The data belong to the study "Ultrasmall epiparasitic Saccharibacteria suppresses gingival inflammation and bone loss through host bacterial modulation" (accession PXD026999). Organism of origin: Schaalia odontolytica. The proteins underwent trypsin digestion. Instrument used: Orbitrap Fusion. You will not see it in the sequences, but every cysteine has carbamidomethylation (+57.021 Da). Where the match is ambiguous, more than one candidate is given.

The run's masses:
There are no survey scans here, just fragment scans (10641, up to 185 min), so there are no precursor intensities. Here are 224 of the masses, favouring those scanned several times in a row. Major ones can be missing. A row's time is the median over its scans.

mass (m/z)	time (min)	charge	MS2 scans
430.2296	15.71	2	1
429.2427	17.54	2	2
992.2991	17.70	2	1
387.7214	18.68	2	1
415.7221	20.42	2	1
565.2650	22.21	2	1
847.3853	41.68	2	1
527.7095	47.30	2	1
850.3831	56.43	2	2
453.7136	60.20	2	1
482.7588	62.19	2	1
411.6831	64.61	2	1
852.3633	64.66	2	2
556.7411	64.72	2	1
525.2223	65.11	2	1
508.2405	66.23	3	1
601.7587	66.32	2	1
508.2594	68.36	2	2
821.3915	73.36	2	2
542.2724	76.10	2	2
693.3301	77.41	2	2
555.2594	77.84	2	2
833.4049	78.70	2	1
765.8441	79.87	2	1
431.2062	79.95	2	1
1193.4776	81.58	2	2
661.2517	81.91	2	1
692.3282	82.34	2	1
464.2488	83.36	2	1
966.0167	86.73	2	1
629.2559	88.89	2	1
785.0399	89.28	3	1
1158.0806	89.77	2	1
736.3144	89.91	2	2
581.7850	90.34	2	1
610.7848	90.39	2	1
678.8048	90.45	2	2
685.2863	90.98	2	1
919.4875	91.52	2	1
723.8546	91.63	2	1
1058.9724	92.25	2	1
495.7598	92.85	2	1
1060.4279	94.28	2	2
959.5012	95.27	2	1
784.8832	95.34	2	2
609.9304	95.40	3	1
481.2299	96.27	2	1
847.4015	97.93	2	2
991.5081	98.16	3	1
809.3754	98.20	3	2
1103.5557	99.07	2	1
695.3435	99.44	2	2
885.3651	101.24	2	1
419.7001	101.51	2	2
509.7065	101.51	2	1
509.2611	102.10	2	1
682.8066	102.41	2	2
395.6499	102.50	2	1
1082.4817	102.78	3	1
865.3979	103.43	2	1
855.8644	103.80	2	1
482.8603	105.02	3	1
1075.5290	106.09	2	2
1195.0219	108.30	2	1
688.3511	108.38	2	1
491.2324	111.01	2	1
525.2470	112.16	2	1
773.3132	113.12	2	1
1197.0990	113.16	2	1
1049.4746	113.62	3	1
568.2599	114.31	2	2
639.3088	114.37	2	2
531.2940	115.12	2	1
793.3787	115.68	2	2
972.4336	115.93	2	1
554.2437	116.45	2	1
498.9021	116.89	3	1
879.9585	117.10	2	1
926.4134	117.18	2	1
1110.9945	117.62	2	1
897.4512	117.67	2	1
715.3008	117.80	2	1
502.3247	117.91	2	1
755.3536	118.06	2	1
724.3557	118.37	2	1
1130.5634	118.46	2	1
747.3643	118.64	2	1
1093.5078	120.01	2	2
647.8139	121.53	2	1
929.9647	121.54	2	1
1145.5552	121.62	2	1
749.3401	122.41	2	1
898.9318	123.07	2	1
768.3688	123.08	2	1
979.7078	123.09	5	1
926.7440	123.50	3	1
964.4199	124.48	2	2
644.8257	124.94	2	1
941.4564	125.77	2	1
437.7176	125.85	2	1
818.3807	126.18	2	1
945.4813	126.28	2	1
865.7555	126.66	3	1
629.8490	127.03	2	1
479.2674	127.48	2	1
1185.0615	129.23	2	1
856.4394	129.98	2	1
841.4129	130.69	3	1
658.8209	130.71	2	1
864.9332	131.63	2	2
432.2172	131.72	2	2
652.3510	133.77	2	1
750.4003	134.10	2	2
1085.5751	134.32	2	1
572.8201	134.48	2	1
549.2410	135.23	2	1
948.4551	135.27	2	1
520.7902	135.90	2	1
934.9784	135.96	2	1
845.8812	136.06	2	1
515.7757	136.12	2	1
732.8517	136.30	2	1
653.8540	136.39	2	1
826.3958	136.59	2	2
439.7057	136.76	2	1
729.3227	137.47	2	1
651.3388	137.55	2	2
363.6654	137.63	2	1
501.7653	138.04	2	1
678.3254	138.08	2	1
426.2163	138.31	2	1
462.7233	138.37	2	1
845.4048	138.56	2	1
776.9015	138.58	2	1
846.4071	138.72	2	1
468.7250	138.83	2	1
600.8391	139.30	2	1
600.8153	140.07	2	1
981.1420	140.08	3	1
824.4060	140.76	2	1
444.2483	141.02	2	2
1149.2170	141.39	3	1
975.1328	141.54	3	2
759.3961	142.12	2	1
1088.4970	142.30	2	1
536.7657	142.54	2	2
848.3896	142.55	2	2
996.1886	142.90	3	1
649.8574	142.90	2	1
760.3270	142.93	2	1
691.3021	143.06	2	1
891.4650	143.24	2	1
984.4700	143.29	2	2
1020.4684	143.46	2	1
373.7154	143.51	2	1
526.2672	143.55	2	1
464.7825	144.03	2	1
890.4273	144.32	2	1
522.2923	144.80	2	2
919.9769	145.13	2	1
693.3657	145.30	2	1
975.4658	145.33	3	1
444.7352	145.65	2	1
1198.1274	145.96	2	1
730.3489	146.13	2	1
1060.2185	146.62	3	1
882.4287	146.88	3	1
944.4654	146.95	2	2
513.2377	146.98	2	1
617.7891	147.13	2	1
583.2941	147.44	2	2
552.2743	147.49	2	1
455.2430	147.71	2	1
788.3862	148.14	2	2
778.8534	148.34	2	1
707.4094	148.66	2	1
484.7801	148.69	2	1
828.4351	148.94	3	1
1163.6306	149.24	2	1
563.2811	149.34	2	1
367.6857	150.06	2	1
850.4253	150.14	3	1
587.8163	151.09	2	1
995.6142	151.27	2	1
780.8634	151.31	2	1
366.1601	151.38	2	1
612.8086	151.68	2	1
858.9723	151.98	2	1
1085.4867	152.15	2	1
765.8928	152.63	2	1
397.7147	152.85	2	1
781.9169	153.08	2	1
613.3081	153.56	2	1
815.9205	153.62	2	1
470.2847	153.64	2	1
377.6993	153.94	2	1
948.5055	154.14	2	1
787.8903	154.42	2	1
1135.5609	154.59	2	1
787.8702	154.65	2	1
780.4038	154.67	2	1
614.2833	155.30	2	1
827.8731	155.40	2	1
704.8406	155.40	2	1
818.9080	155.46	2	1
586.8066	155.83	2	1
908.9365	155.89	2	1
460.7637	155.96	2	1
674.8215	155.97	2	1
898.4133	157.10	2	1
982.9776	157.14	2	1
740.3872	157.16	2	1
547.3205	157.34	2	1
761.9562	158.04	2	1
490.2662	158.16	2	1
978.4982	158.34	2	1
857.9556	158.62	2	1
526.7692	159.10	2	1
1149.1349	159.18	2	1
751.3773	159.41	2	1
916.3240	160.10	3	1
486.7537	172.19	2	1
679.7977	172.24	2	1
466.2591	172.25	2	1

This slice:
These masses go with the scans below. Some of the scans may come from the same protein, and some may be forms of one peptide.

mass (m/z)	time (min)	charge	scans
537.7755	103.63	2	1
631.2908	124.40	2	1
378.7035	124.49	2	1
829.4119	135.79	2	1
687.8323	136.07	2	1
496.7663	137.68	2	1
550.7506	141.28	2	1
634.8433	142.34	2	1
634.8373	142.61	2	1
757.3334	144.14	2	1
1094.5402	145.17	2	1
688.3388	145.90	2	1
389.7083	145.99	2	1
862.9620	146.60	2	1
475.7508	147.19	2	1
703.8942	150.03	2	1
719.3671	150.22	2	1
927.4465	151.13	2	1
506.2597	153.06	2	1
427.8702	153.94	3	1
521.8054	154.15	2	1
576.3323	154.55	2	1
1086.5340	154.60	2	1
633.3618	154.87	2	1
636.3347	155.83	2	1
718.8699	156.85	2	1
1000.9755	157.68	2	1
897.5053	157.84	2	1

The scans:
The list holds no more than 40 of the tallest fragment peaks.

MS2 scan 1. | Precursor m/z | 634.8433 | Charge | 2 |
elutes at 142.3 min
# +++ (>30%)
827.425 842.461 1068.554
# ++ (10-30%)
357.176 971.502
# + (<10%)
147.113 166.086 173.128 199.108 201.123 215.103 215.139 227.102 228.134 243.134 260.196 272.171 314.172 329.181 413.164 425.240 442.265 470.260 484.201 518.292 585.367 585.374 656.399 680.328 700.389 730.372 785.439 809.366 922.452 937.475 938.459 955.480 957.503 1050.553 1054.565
Putative peptide: VTPEGEAPVELK (prob. 99%)
Peak assignments:
147.113: y1+
260.196: y2+
656.399: y6+
785.439: y7+
842.461: y8+
971.502: y9+
1068.554: y10+
201.123: b2+
1050.553: y10-H2O+
173.128: a2+
199.108: internal-TP
215.139: internal-EL-CO
227.102: internal-PE
243.134: internal-EL
413.164: internal-PEGE
484.201: internal-PEGEA

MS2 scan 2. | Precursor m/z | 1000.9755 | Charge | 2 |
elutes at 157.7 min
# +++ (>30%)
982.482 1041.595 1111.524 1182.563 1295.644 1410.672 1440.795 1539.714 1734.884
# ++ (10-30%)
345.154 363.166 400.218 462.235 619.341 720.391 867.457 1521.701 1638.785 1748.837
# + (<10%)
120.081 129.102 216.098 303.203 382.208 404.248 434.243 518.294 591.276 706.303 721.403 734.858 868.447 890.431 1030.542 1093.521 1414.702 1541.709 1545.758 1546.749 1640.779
Putative peptide: FSQVEDLAEDFTTNTGVK (prob. 99%)
Peak assignments:
303.203: y3+
404.248: y4+
518.294: y5+
619.341: y6+
720.391: y7+
867.457: y8+
982.482: y9+
1111.524: y10+
1182.563: y11+
1295.644: y12+
1410.672: y13+
1539.714: y14+
1638.785: y15+
363.166: b3+
462.235: b4+
591.276: b5+
706.303: b6+
890.431: b8+
129.102: y1-H2O+
1093.521: y10-H2O+
1521.701: y14-H2O+
1748.837: y16-H2O+
345.154: b3-H2O+
434.243: a4+
216.098: internal-SQ
120.081: imm F

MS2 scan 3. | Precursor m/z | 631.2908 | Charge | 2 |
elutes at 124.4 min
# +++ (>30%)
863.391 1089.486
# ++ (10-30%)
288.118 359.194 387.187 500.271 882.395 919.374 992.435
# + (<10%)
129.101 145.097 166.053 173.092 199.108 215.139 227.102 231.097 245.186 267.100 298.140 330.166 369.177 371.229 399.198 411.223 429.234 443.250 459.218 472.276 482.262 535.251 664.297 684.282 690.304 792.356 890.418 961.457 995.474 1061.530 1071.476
Putative peptide: ATPEAQEEMQK (prob. 99%)
Peak assignments:
535.251: y4+
664.297: y5+
792.356: y6+
863.391: y7+
992.435: y8+
1089.486: y9+
173.092: b2+
129.101: y1-H2O+
1071.476: y9-H2O+
145.097: a2+
199.108: internal-TP
227.102: internal-PE
298.140: internal-PEA
684.282: internal-PEAQEE

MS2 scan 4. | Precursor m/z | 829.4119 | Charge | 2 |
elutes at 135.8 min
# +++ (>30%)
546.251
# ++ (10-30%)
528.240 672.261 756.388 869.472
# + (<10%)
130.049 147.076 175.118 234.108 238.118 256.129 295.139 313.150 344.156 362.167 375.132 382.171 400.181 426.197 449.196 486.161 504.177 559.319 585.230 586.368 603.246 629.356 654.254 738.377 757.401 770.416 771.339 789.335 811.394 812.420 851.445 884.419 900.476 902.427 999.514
Putative peptide: EAGMDVSVLPIPSAGSQ (prob. 99%)
Peak assignments:
147.076: y1+
234.108: y2+
362.167: y4+
449.196: y5+
546.251: y6+
756.388: y8+
869.472: y9+
504.177: b5+
603.246: b6+
789.335: b8+
902.427: b9+
130.049: y1-NH3+
344.156: y4-H2O+
528.240: y6-H2O+
738.377: y8-H2O+
486.161: b5-H2O+
585.230: b6-H2O+
672.261: b7-H2O+
771.339: b8-H2O+
884.419: b9-H2O+
238.118: internal-PSA-H2O
256.129: internal-PSA
313.150: internal-PSAG
375.132: internal-AGMD
400.181: internal-PSAGS

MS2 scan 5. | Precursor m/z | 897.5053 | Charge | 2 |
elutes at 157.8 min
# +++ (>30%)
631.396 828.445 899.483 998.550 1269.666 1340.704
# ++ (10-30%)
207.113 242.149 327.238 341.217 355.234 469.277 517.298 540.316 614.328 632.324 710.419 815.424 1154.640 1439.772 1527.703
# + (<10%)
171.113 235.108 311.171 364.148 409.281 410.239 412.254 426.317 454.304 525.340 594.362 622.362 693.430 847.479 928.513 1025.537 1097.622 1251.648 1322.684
Putative peptide: LGALVAN[+0.9840]GVVAPVDLGEAK (prob. 99%)
Peak assignments:
517.298: y5+
632.324: y6+
828.445: y8+
899.483: y9+
998.550: y10+
1097.622: y11+
1154.640: y12+
1269.666: y13+
1340.704: y14+
1439.772: y15+
171.113: b2+
242.149: b3+
355.234: b4+
454.304: b5+
525.340: b6+
1251.648: y13-H2O+
1322.684: y14-H2O+
327.238: a4+
341.217: internal-GALV

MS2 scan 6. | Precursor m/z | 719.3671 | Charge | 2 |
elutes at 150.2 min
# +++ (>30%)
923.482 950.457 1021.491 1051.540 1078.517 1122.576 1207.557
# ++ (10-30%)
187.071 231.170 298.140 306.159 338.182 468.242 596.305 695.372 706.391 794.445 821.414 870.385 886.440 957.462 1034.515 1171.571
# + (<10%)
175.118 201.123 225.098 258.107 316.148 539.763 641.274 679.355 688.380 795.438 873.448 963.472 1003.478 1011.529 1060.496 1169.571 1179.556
Putative peptide: N[+0.9840]SIAQEVVQSAYK (prob. 95%)
Peak assignments:
468.242: y4+
596.305: y5+
695.372: y6+
794.445: y7+
923.482: y8+
1051.540: y9+
1122.576: y10+
316.148: b3+
1034.515: y9-NH3+
298.140: b3-H2O+

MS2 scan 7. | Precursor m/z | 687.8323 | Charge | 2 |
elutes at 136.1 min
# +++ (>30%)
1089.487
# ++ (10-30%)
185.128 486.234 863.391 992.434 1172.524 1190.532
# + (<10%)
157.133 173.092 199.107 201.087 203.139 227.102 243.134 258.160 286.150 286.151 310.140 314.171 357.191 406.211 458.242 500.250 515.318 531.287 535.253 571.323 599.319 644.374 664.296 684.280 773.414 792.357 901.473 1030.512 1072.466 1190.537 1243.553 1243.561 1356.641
Against scan 3, this peptide measures about 113.08 Da heavier. Shared peaks include that scan's y4+, y5+, y6+, y7+, y8+ and y9+.
Putative peptide: LATPEAQEEMQK (prob. 99%)
Peak assignments:
406.211: y3+
535.253: y4+
664.296: y5+
792.357: y6+
863.391: y7+
992.434: y8+
1089.487: y9+
1190.537: y10+
185.128: b2+
1072.466: y9-NH3+
1172.524: y10-H2O+
1243.561: y11-H2O+
157.133: a2+
173.092: internal-AT
199.107: internal-TP
201.087: internal-EA
227.102: internal-PE
684.280: internal-PEAQEE

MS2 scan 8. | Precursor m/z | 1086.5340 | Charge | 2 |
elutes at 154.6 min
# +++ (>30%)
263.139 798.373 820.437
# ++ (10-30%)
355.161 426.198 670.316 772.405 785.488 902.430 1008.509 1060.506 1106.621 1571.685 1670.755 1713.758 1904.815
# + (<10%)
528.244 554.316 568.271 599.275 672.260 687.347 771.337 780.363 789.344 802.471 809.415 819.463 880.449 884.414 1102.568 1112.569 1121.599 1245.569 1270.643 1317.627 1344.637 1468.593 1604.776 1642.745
Compared with scan 4, the neutral mass is about 514.24 Da heavier. The peaks in common include scan 4's b8+ and b9+. Moved by the same mass: that scan's y6+ to 1060.506 (y11+ here), y8+ to 1270.643 (y13+ here).
Putative peptide: EAGMDVSVLPIPSAGSQAAQPF (prob. 60%)
Peak assignments:
263.139: y2+
1060.506: y11+
1270.643: y13+
789.344: b8+
902.430: b9+
1112.569: b11+
672.260: b7-H2O+
771.337: b8-H2O+
884.414: b9-H2O+
528.244: internal-PSAGSQ

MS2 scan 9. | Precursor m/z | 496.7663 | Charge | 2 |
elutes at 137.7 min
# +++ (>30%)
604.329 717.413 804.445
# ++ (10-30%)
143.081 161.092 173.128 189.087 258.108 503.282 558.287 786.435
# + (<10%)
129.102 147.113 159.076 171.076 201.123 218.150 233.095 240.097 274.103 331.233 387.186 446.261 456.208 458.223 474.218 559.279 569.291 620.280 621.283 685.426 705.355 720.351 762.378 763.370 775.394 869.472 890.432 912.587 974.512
Putative peptide: STSITGDIAK (prob. 99%)
Peak assignments:
147.113: y1+
218.150: y2+
331.233: y3+
446.261: y4+
503.282: y5+
604.329: y6+
717.413: y7+
804.445: y8+
189.087: b2+
129.102: y1-H2O+
201.123: y2-NH3+
786.435: y8-H2O+
171.076: b2-H2O+
258.108: b3-H2O+
161.092: a2+
159.076: internal-TG
274.103: internal-TGD
387.186: internal-ITGD

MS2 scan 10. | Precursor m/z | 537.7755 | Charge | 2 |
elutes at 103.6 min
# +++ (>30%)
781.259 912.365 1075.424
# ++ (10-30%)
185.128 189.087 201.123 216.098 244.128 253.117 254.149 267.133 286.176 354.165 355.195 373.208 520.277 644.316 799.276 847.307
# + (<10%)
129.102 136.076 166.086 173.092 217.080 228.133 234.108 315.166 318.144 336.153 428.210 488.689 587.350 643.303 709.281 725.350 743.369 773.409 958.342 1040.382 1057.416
Putative peptide: NSIAQEVVQS (prob. 70%)
Peak assignments:
234.108: y2+
315.166: b3+
643.303: b6+
216.098: y2-H2O+
217.080: y2-NH3+
743.369: y7-NH3+
725.350: b7-NH3+

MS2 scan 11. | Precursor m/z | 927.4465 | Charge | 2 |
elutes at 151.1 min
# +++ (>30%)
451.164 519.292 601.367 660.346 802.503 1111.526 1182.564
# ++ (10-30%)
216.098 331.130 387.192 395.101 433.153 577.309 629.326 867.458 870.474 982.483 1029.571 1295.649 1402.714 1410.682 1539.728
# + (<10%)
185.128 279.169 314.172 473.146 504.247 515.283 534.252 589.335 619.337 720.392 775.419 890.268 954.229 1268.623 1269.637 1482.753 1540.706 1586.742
Against scan 2, this peptide measures about 147.06 Da lighter. Shared peaks include scan 2's y7+, y8+, y9+, y10+, y11+, y12+, y13+ and y14+.
Putative peptide: SQVEDLAEDFTTNTGVK (prob. 99%)
Peak assignments:
619.337: y6+
720.392: y7+
867.458: y8+
982.483: y9+
1111.526: y10+
1182.564: y11+
1295.649: y12+
1410.682: y13+
1539.728: y14+
216.098: b2+
314.172: internal-LAE

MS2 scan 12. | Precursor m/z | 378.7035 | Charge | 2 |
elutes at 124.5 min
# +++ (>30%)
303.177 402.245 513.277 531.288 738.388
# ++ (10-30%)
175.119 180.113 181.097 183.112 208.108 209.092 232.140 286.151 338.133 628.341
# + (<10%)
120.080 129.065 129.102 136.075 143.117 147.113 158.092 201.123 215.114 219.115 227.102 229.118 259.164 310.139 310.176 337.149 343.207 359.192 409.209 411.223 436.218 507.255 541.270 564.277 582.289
Putative peptide: QPEVAGR (prob. 99%)
Peak assignments:
175.119: y1+
232.140: y2+
303.177: y3+
402.245: y4+
531.288: y5+
628.341: y6+
582.289: b6+
158.092: y1-NH3+
215.114: y2-NH3+
286.151: y3-NH3+
513.277: y5-H2O+
208.108: b2-H2O+
209.092: b2-NH3+
337.149: b3-H2O+
338.133: b3-NH3+
436.218: b4-H2O+
507.255: b5-H2O+
564.277: b6-H2O+
129.065: internal-AG
201.123: internal-EV-CO
227.102: internal-PE
229.118: internal-EV

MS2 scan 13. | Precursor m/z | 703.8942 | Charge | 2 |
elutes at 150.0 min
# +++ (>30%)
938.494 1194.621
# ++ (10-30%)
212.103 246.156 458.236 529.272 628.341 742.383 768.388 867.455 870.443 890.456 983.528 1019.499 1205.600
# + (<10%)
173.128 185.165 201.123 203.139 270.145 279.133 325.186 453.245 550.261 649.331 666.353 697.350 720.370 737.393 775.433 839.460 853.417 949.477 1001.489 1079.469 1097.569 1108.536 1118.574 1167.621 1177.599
Putative peptide: IVPNLQNVAPDAR (prob. 99%)
Peak assignments:
246.156: y2+
458.236: y4+
529.272: y5+
628.341: y6+
742.383: y7+
870.443: y8+
983.528: y9+
1097.569: y10+
1194.621: y11+
853.417: y8-NH3+
1177.599: y11-NH3+
185.165: a2+
212.103: internal-PN
325.186: internal-PNL
453.245: internal-PNLQ
666.353: internal-PNLQNV

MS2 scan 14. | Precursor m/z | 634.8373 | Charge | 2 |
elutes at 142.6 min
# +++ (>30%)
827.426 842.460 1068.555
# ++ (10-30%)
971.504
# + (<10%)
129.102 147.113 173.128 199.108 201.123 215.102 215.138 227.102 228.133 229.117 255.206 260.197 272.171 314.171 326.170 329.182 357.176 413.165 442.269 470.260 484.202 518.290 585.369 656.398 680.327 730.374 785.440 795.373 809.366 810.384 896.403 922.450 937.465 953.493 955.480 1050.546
Same precursor as scan 1 and at about the same time. Recurring here: scan 1's b2+, y1+, y2+, y6+, y7+, y8+, y9+ and y10+.
Putative peptide: VTPEGEAPVELK (prob. 99%)
Peak assignments:
147.113: y1+
260.197: y2+
656.398: y6+
785.440: y7+
842.460: y8+
971.504: y9+
1068.555: y10+
201.123: b2+
129.102: y1-H2O+
953.493: y9-H2O+
1050.546: y10-H2O+
173.128: a2+
199.108: internal-TP
227.102: internal-PE
229.117: internal-VE
326.170: internal-PVE
413.165: internal-PEGE
484.202: internal-PEGEA

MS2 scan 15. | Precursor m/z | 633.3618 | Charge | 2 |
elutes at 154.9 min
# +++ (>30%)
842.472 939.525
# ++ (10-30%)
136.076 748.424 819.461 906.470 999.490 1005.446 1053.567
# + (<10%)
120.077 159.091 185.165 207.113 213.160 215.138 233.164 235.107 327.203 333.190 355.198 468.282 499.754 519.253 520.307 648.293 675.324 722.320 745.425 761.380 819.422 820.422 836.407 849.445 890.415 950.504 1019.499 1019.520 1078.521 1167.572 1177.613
Putative peptide: VLNPPLTLNER (prob. 90%)
Peak assignments:
745.425: y6+
842.472: y7+
939.525: y8+
1053.567: y9+
213.160: b2+
327.203: b3+
185.165: a2+
215.138: internal-LT

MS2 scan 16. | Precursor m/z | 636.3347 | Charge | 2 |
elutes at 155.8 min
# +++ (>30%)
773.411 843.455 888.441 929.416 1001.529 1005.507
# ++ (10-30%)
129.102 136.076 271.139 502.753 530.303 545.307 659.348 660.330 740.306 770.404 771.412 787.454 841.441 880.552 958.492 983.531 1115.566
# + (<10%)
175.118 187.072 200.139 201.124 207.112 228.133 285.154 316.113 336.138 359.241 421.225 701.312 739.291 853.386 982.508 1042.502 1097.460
Putative peptide: GVNLDLDADALR (prob. 99%)
Peak assignments:
175.118: y1+
359.241: y3+
545.307: y5+
660.330: y6+
773.411: y7+
888.441: y8+
1001.529: y9+
1115.566: y10+
271.139: b3+
129.102: a2+
187.072: internal-DA
200.139: internal-NL-CO
228.133: internal-NL

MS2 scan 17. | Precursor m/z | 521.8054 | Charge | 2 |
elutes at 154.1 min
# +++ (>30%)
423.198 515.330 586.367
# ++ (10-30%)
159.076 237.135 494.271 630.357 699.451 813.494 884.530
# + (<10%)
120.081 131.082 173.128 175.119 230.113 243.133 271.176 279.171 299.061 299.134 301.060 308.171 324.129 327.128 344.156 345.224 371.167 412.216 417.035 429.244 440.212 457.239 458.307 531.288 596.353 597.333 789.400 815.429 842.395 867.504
Putative peptide: SAANIAGAVLR (prob. 99%)
Peak assignments:
175.119: y1+
458.307: y4+
515.330: y5+
586.367: y6+
699.451: y7+
813.494: y8+
884.530: y9+
159.076: b2+
230.113: b3+
344.156: b4+
457.239: b5+
271.176: y2-NH3+
867.504: y9-NH3+
327.128: b4-NH3+
440.212: b5-NH3+
131.082: a2+
429.244: a5+

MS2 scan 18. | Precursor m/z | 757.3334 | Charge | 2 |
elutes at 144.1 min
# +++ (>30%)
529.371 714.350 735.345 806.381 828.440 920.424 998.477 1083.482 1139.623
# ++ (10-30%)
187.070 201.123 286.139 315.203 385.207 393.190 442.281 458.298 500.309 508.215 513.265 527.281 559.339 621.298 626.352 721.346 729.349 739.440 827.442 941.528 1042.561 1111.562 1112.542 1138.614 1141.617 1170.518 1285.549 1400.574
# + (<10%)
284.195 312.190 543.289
Putative peptide: IDDSYNANLDSMR (prob. 99%)
Peak assignments:
393.190: y3+
508.215: y4+
621.298: y5+
735.345: y6+
806.381: y7+
920.424: y8+
1083.482: y9+
1170.518: y10+
1285.549: y11+
1400.574: y12+
201.123: a2+

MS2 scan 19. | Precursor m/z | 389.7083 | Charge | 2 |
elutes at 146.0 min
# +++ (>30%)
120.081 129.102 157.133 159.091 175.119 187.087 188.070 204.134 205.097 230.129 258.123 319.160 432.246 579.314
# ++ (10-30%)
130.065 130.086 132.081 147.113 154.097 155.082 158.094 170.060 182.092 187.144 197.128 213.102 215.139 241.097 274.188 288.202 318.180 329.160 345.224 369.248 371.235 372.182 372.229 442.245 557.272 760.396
Putative peptide: QAFLDGK (prob. 99%)
Peak assignments:
147.113: y1+
204.134: y2+
319.160: y3+
432.246: y4+
579.314: y5+
129.102: y1-H2O+
130.086: y1-NH3+
182.092: b2-H2O+
329.160: b3-H2O+
442.245: b4-H2O+
557.272: b5-H2O+
120.081: imm F

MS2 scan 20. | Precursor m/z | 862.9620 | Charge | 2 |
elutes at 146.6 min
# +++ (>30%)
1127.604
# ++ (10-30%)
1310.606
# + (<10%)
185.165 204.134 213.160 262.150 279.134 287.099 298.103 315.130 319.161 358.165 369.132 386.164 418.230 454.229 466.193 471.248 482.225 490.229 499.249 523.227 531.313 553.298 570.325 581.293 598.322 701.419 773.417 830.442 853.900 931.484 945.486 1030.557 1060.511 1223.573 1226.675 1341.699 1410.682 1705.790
Putative peptide: LVGNDVPVTGPVVTDSR (prob. 99%)
Peak assignments:
262.150: y2+
773.417: y7+
830.442: y8+
931.484: y9+
1030.557: y10+
1127.604: y11+
1226.675: y12+
1341.699: y13+
213.160: b2+
499.249: b5+
598.322: b6+
482.225: b5-NH3+
581.293: b6-NH3+
185.165: a2+
570.325: a6+
287.099: internal-GND
386.164: internal-VGND

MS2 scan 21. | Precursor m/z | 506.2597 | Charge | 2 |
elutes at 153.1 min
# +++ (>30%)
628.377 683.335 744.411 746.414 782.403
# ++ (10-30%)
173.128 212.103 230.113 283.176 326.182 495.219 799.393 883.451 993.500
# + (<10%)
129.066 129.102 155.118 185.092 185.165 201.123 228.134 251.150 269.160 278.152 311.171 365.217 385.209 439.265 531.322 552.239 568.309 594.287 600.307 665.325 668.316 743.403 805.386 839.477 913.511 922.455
Putative peptide: GATVDEIHGL (prob. 98%)
Peak assignments:
326.182: y3+
439.265: y4+
568.309: y5+
683.335: y6+
782.403: y7+
883.451: y8+
129.066: b2+
230.113: b3+
665.325: y6-H2O+
212.103: b3-H2O+
311.171: b4-H2O+
805.386: b8-H2O+
173.128: internal-TV-CO
201.123: internal-TV
251.150: internal-IH
495.219: internal-DEIH

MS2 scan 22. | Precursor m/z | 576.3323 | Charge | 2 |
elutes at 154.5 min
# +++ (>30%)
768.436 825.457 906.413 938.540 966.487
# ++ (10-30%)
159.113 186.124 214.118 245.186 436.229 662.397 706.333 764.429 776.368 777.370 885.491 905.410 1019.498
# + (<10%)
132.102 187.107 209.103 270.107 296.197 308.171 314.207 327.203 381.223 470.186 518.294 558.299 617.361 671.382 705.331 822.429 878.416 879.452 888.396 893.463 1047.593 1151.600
Putative peptide: NVLGPLTNPAR (prob. 99%)
Peak assignments:
558.299: y5+
671.382: y6+
768.436: y7+
825.457: y8+
938.540: y9+
214.118: b2+
327.203: b3+
186.124: a2+

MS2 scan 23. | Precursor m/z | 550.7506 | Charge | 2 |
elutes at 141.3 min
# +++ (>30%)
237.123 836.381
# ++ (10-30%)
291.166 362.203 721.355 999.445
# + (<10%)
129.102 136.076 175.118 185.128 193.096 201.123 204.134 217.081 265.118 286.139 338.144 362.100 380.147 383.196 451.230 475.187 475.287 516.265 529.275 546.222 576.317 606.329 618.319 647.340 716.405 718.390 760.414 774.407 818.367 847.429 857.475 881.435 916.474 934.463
Putative peptide: TYDDMIASGK (prob. 99%)
Peak assignments:
204.134: y2+
291.166: y3+
362.203: y4+
475.287: y5+
606.329: y6+
721.355: y7+
836.381: y8+
999.445: y9+
265.118: b2+
380.147: b3+
129.102: y1-H2O+
818.367: y8-H2O+
237.123: a2+
185.128: internal-IA
362.100: internal-DDM
475.187: internal-DDMI
136.076: imm Y

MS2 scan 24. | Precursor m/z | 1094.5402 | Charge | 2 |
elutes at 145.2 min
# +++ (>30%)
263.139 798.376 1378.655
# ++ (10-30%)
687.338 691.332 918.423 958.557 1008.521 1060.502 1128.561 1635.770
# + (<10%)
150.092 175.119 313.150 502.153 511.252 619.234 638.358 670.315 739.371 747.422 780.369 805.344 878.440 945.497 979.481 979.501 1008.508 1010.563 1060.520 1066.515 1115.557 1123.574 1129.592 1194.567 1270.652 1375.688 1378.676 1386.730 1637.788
Putative peptide: EAGM[+15.9949]DVSVLPIPSAGSQAAQPF (prob. 60%)
Peak assignments:
263.139: y2+
1060.502: y11+
1270.652: y13+
619.234: b6+
805.344: b8+
918.423: b9+
1128.561: b11+
502.153: b5-H2O+
1637.788: b17-H2O+
313.150: internal-PSAG

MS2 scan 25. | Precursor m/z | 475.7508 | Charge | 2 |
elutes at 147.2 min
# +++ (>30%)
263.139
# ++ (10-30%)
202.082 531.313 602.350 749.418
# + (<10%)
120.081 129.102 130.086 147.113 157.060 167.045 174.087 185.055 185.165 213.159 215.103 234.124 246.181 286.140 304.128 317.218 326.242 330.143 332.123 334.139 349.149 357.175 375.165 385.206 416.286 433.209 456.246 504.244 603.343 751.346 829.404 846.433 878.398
Putative peptide: SNFADVAVK (prob. 99%)
Peak assignments:
147.113: y1+
246.181: y2+
317.218: y3+
416.286: y4+
531.313: y5+
602.350: y6+
749.418: y7+
202.082: b2+
349.149: b3+
129.102: y1-H2O+
130.086: y1-NH3+
846.433: y8-NH3+
185.055: b2-NH3+
332.123: b3-NH3+
174.087: a2+
286.140: internal-ADV
334.139: internal-FAD
357.175: internal-ADVA
385.206: internal-DVAV
433.209: internal-FADV
120.081: imm F

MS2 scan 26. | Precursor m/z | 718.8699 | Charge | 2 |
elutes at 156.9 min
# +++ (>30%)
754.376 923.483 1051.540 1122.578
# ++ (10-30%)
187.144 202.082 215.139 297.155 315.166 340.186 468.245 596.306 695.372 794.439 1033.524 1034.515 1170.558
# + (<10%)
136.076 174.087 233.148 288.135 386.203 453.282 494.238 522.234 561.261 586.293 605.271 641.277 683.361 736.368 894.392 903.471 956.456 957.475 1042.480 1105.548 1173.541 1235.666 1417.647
Compared with scan 6, this peptide measures about 0.99 Da lighter. Recurring here: that scan's y4+, y5+, y6+, y7+, y8+, y9+ and y10+.
Putative peptide: NSIAQEVVQSAYK (prob. 99%)
Peak assignments:
468.245: y4+
596.306: y5+
695.372: y6+
794.439: y7+
923.483: y8+
1051.540: y9+
1122.578: y10+
1235.666: y11+
202.082: b2+
315.166: b3+
386.203: b4+
1033.524: y9-H2O+
1034.515: y9-NH3+
1105.548: y10-NH3+
297.155: b3-H2O+
174.087: a2+
136.076: imm Y

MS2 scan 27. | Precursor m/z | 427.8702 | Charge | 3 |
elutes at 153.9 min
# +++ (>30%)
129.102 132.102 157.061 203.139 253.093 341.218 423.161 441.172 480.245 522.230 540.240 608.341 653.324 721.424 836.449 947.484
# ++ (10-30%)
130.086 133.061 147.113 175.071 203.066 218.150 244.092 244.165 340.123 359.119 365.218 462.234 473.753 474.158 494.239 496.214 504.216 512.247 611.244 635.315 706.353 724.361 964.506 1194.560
Putative peptide: SDDQDIKDFAK (prob. 99%)
Peak assignments:
147.113: y1+
218.150: y2+
365.218: y3+
480.245: y4+
608.341: y5+
721.424: y6+
836.449: y7+
964.506: y8+
1194.560: y10+
203.066: b2+
129.102: y1-H2O+
130.086: y1-NH3+
462.234: y4-H2O+
947.484: y8-NH3+
473.753: y8-H2O++
175.071: a2+
359.119: internal-DDQ

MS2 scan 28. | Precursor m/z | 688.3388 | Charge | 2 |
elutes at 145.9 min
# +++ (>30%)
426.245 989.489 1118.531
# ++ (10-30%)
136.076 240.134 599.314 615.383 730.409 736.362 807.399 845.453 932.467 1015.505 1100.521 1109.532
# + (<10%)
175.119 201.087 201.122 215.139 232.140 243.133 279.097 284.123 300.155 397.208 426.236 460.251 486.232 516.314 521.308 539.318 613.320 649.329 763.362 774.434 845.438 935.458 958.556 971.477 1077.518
Putative peptide: GSIEGSDDVEIVR (prob. 99%)
Peak assignments:
175.119: y1+
516.314: y4+
615.383: y5+
730.409: y6+
845.438: y7+
932.467: y8+
989.489: y9+
1118.531: y10+
971.477: y9-H2O+
1100.521: y10-H2O+
240.134: b3-H2O+
201.122: internal-SI
215.139: internal-IE-CO
243.133: internal-IE
300.155: internal-IEG

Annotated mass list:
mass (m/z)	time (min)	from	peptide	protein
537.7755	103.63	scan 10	NSIAQEVVQS (uncertain)	ldh, if the peptide is right
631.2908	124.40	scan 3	ATPEAQEEMQK	ABC transporter substrate-binding protein (A0A0V8RSD4)
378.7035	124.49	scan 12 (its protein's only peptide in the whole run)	QPEVAGR	atpE (rests on one peptide)
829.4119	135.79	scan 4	EAGMDVSVLPIPSAGSQ	ABC transporter substrate-binding protein (A0A0V8RSD4)
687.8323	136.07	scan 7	LATPEAQEEMQK	ABC transporter substrate-binding protein (A0A0V8RSD4)
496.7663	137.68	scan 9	STSITGDIAK	ABC transporter substrate-binding protein (A0A0V8RSD4)
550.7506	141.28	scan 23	TYDDMIASGK	ABC transporter substrate-binding protein (A0A0V8RSD4)
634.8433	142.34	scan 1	VTPEGEAPVELK	murF
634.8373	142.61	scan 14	VTPEGEAPVELK	murF
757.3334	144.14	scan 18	IDDSYNANLDSMR	murF
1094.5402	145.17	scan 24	EAGM[+15.9949]DVSVLPIPSAGSQAAQPF (uncertain)	ABC transporter substrate-binding protein (A0A0V8RSD4), if the peptide is right
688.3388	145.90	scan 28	GSIEGSDDVEIVR	ldh
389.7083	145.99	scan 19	QAFLDGK	ABC transporter substrate-binding protein (A0A0V8RSD4)
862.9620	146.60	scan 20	LVGNDVPVTGPVVTDSR	murF
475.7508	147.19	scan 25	SNFADVAVK	ABC transporter substrate-binding protein (A0A0V8RSD4)
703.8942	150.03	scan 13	IVPNLQNVAPDAR	ldh
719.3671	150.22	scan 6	N[+0.9840]SIAQEVVQSAYK	ldh
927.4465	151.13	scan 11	SQVEDLAEDFTTNTGVK	ABC transporter substrate-binding protein (A0A0V8RSD4)
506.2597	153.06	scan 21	GATVDEIHGL	trpD
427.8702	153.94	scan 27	SDDQDIKDFAK	ABC transporter substrate-binding protein (A0A0V8RSD4)
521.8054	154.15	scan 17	SAANIAGAVLR	ldh
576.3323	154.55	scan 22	NVLGPLTNPAR	trpD
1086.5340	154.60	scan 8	EAGMDVSVLPIPSAGSQAAQPF (uncertain)	ABC transporter substrate-binding protein (A0A0V8RSD4), if the peptide is right
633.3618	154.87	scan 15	VLNPPLTLNER	ldh
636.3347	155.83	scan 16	GVNLDLDADALR	trpD
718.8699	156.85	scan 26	NSIAQEVVQSAYK	ldh
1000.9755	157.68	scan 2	FSQVEDLAEDFTTNTGVK	ABC transporter substrate-binding protein (A0A0V8RSD4)
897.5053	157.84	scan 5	LGALVAN[+0.9840]GVVAPVDLGEAK	ABC transporter substrate-binding protein (A0A0V8RSD4)

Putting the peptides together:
- Scans 1, 14, 18 and 20: 3 peptides of UDP-N-acetylmuramoyl-tripeptide--D-alanyl-D-alanine ligase (murF, A0A857A8L3). These scans cover residues 16-32, 270-281 and 338-350 of its 465 residues.
- Scans 2, 3, 4, 5, 7, 9, 11, 19, 23, 25 and 27: 11 peptides of ABC transporter substrate-binding protein (APY09_06045, A0A0V8RSD4). These scans cover residues 51-68, 103-130, 163-172, 241-257, 273-289, 319-330 and 345-355 of its 408 residues. Scans 8 and 24 may belong here too.
- Scans 6, 13, 15, 17, 26 and 28: 5 peptides of L-lactate dehydrogenase (ldh, A0A0V8RRR7). These scans cover residues 72-84, 117-129, 226-238, 253-263 and 300-310 of its 329 residues. Scan 10 may belong here too.
- Scans 16, 21 and 22: 3 peptides of Anthranilate phosphoribosyltransferase (trpD, A0A0V8RT99). These scans cover residues 52-61, 131-142 and 179-189 of its 351 residues.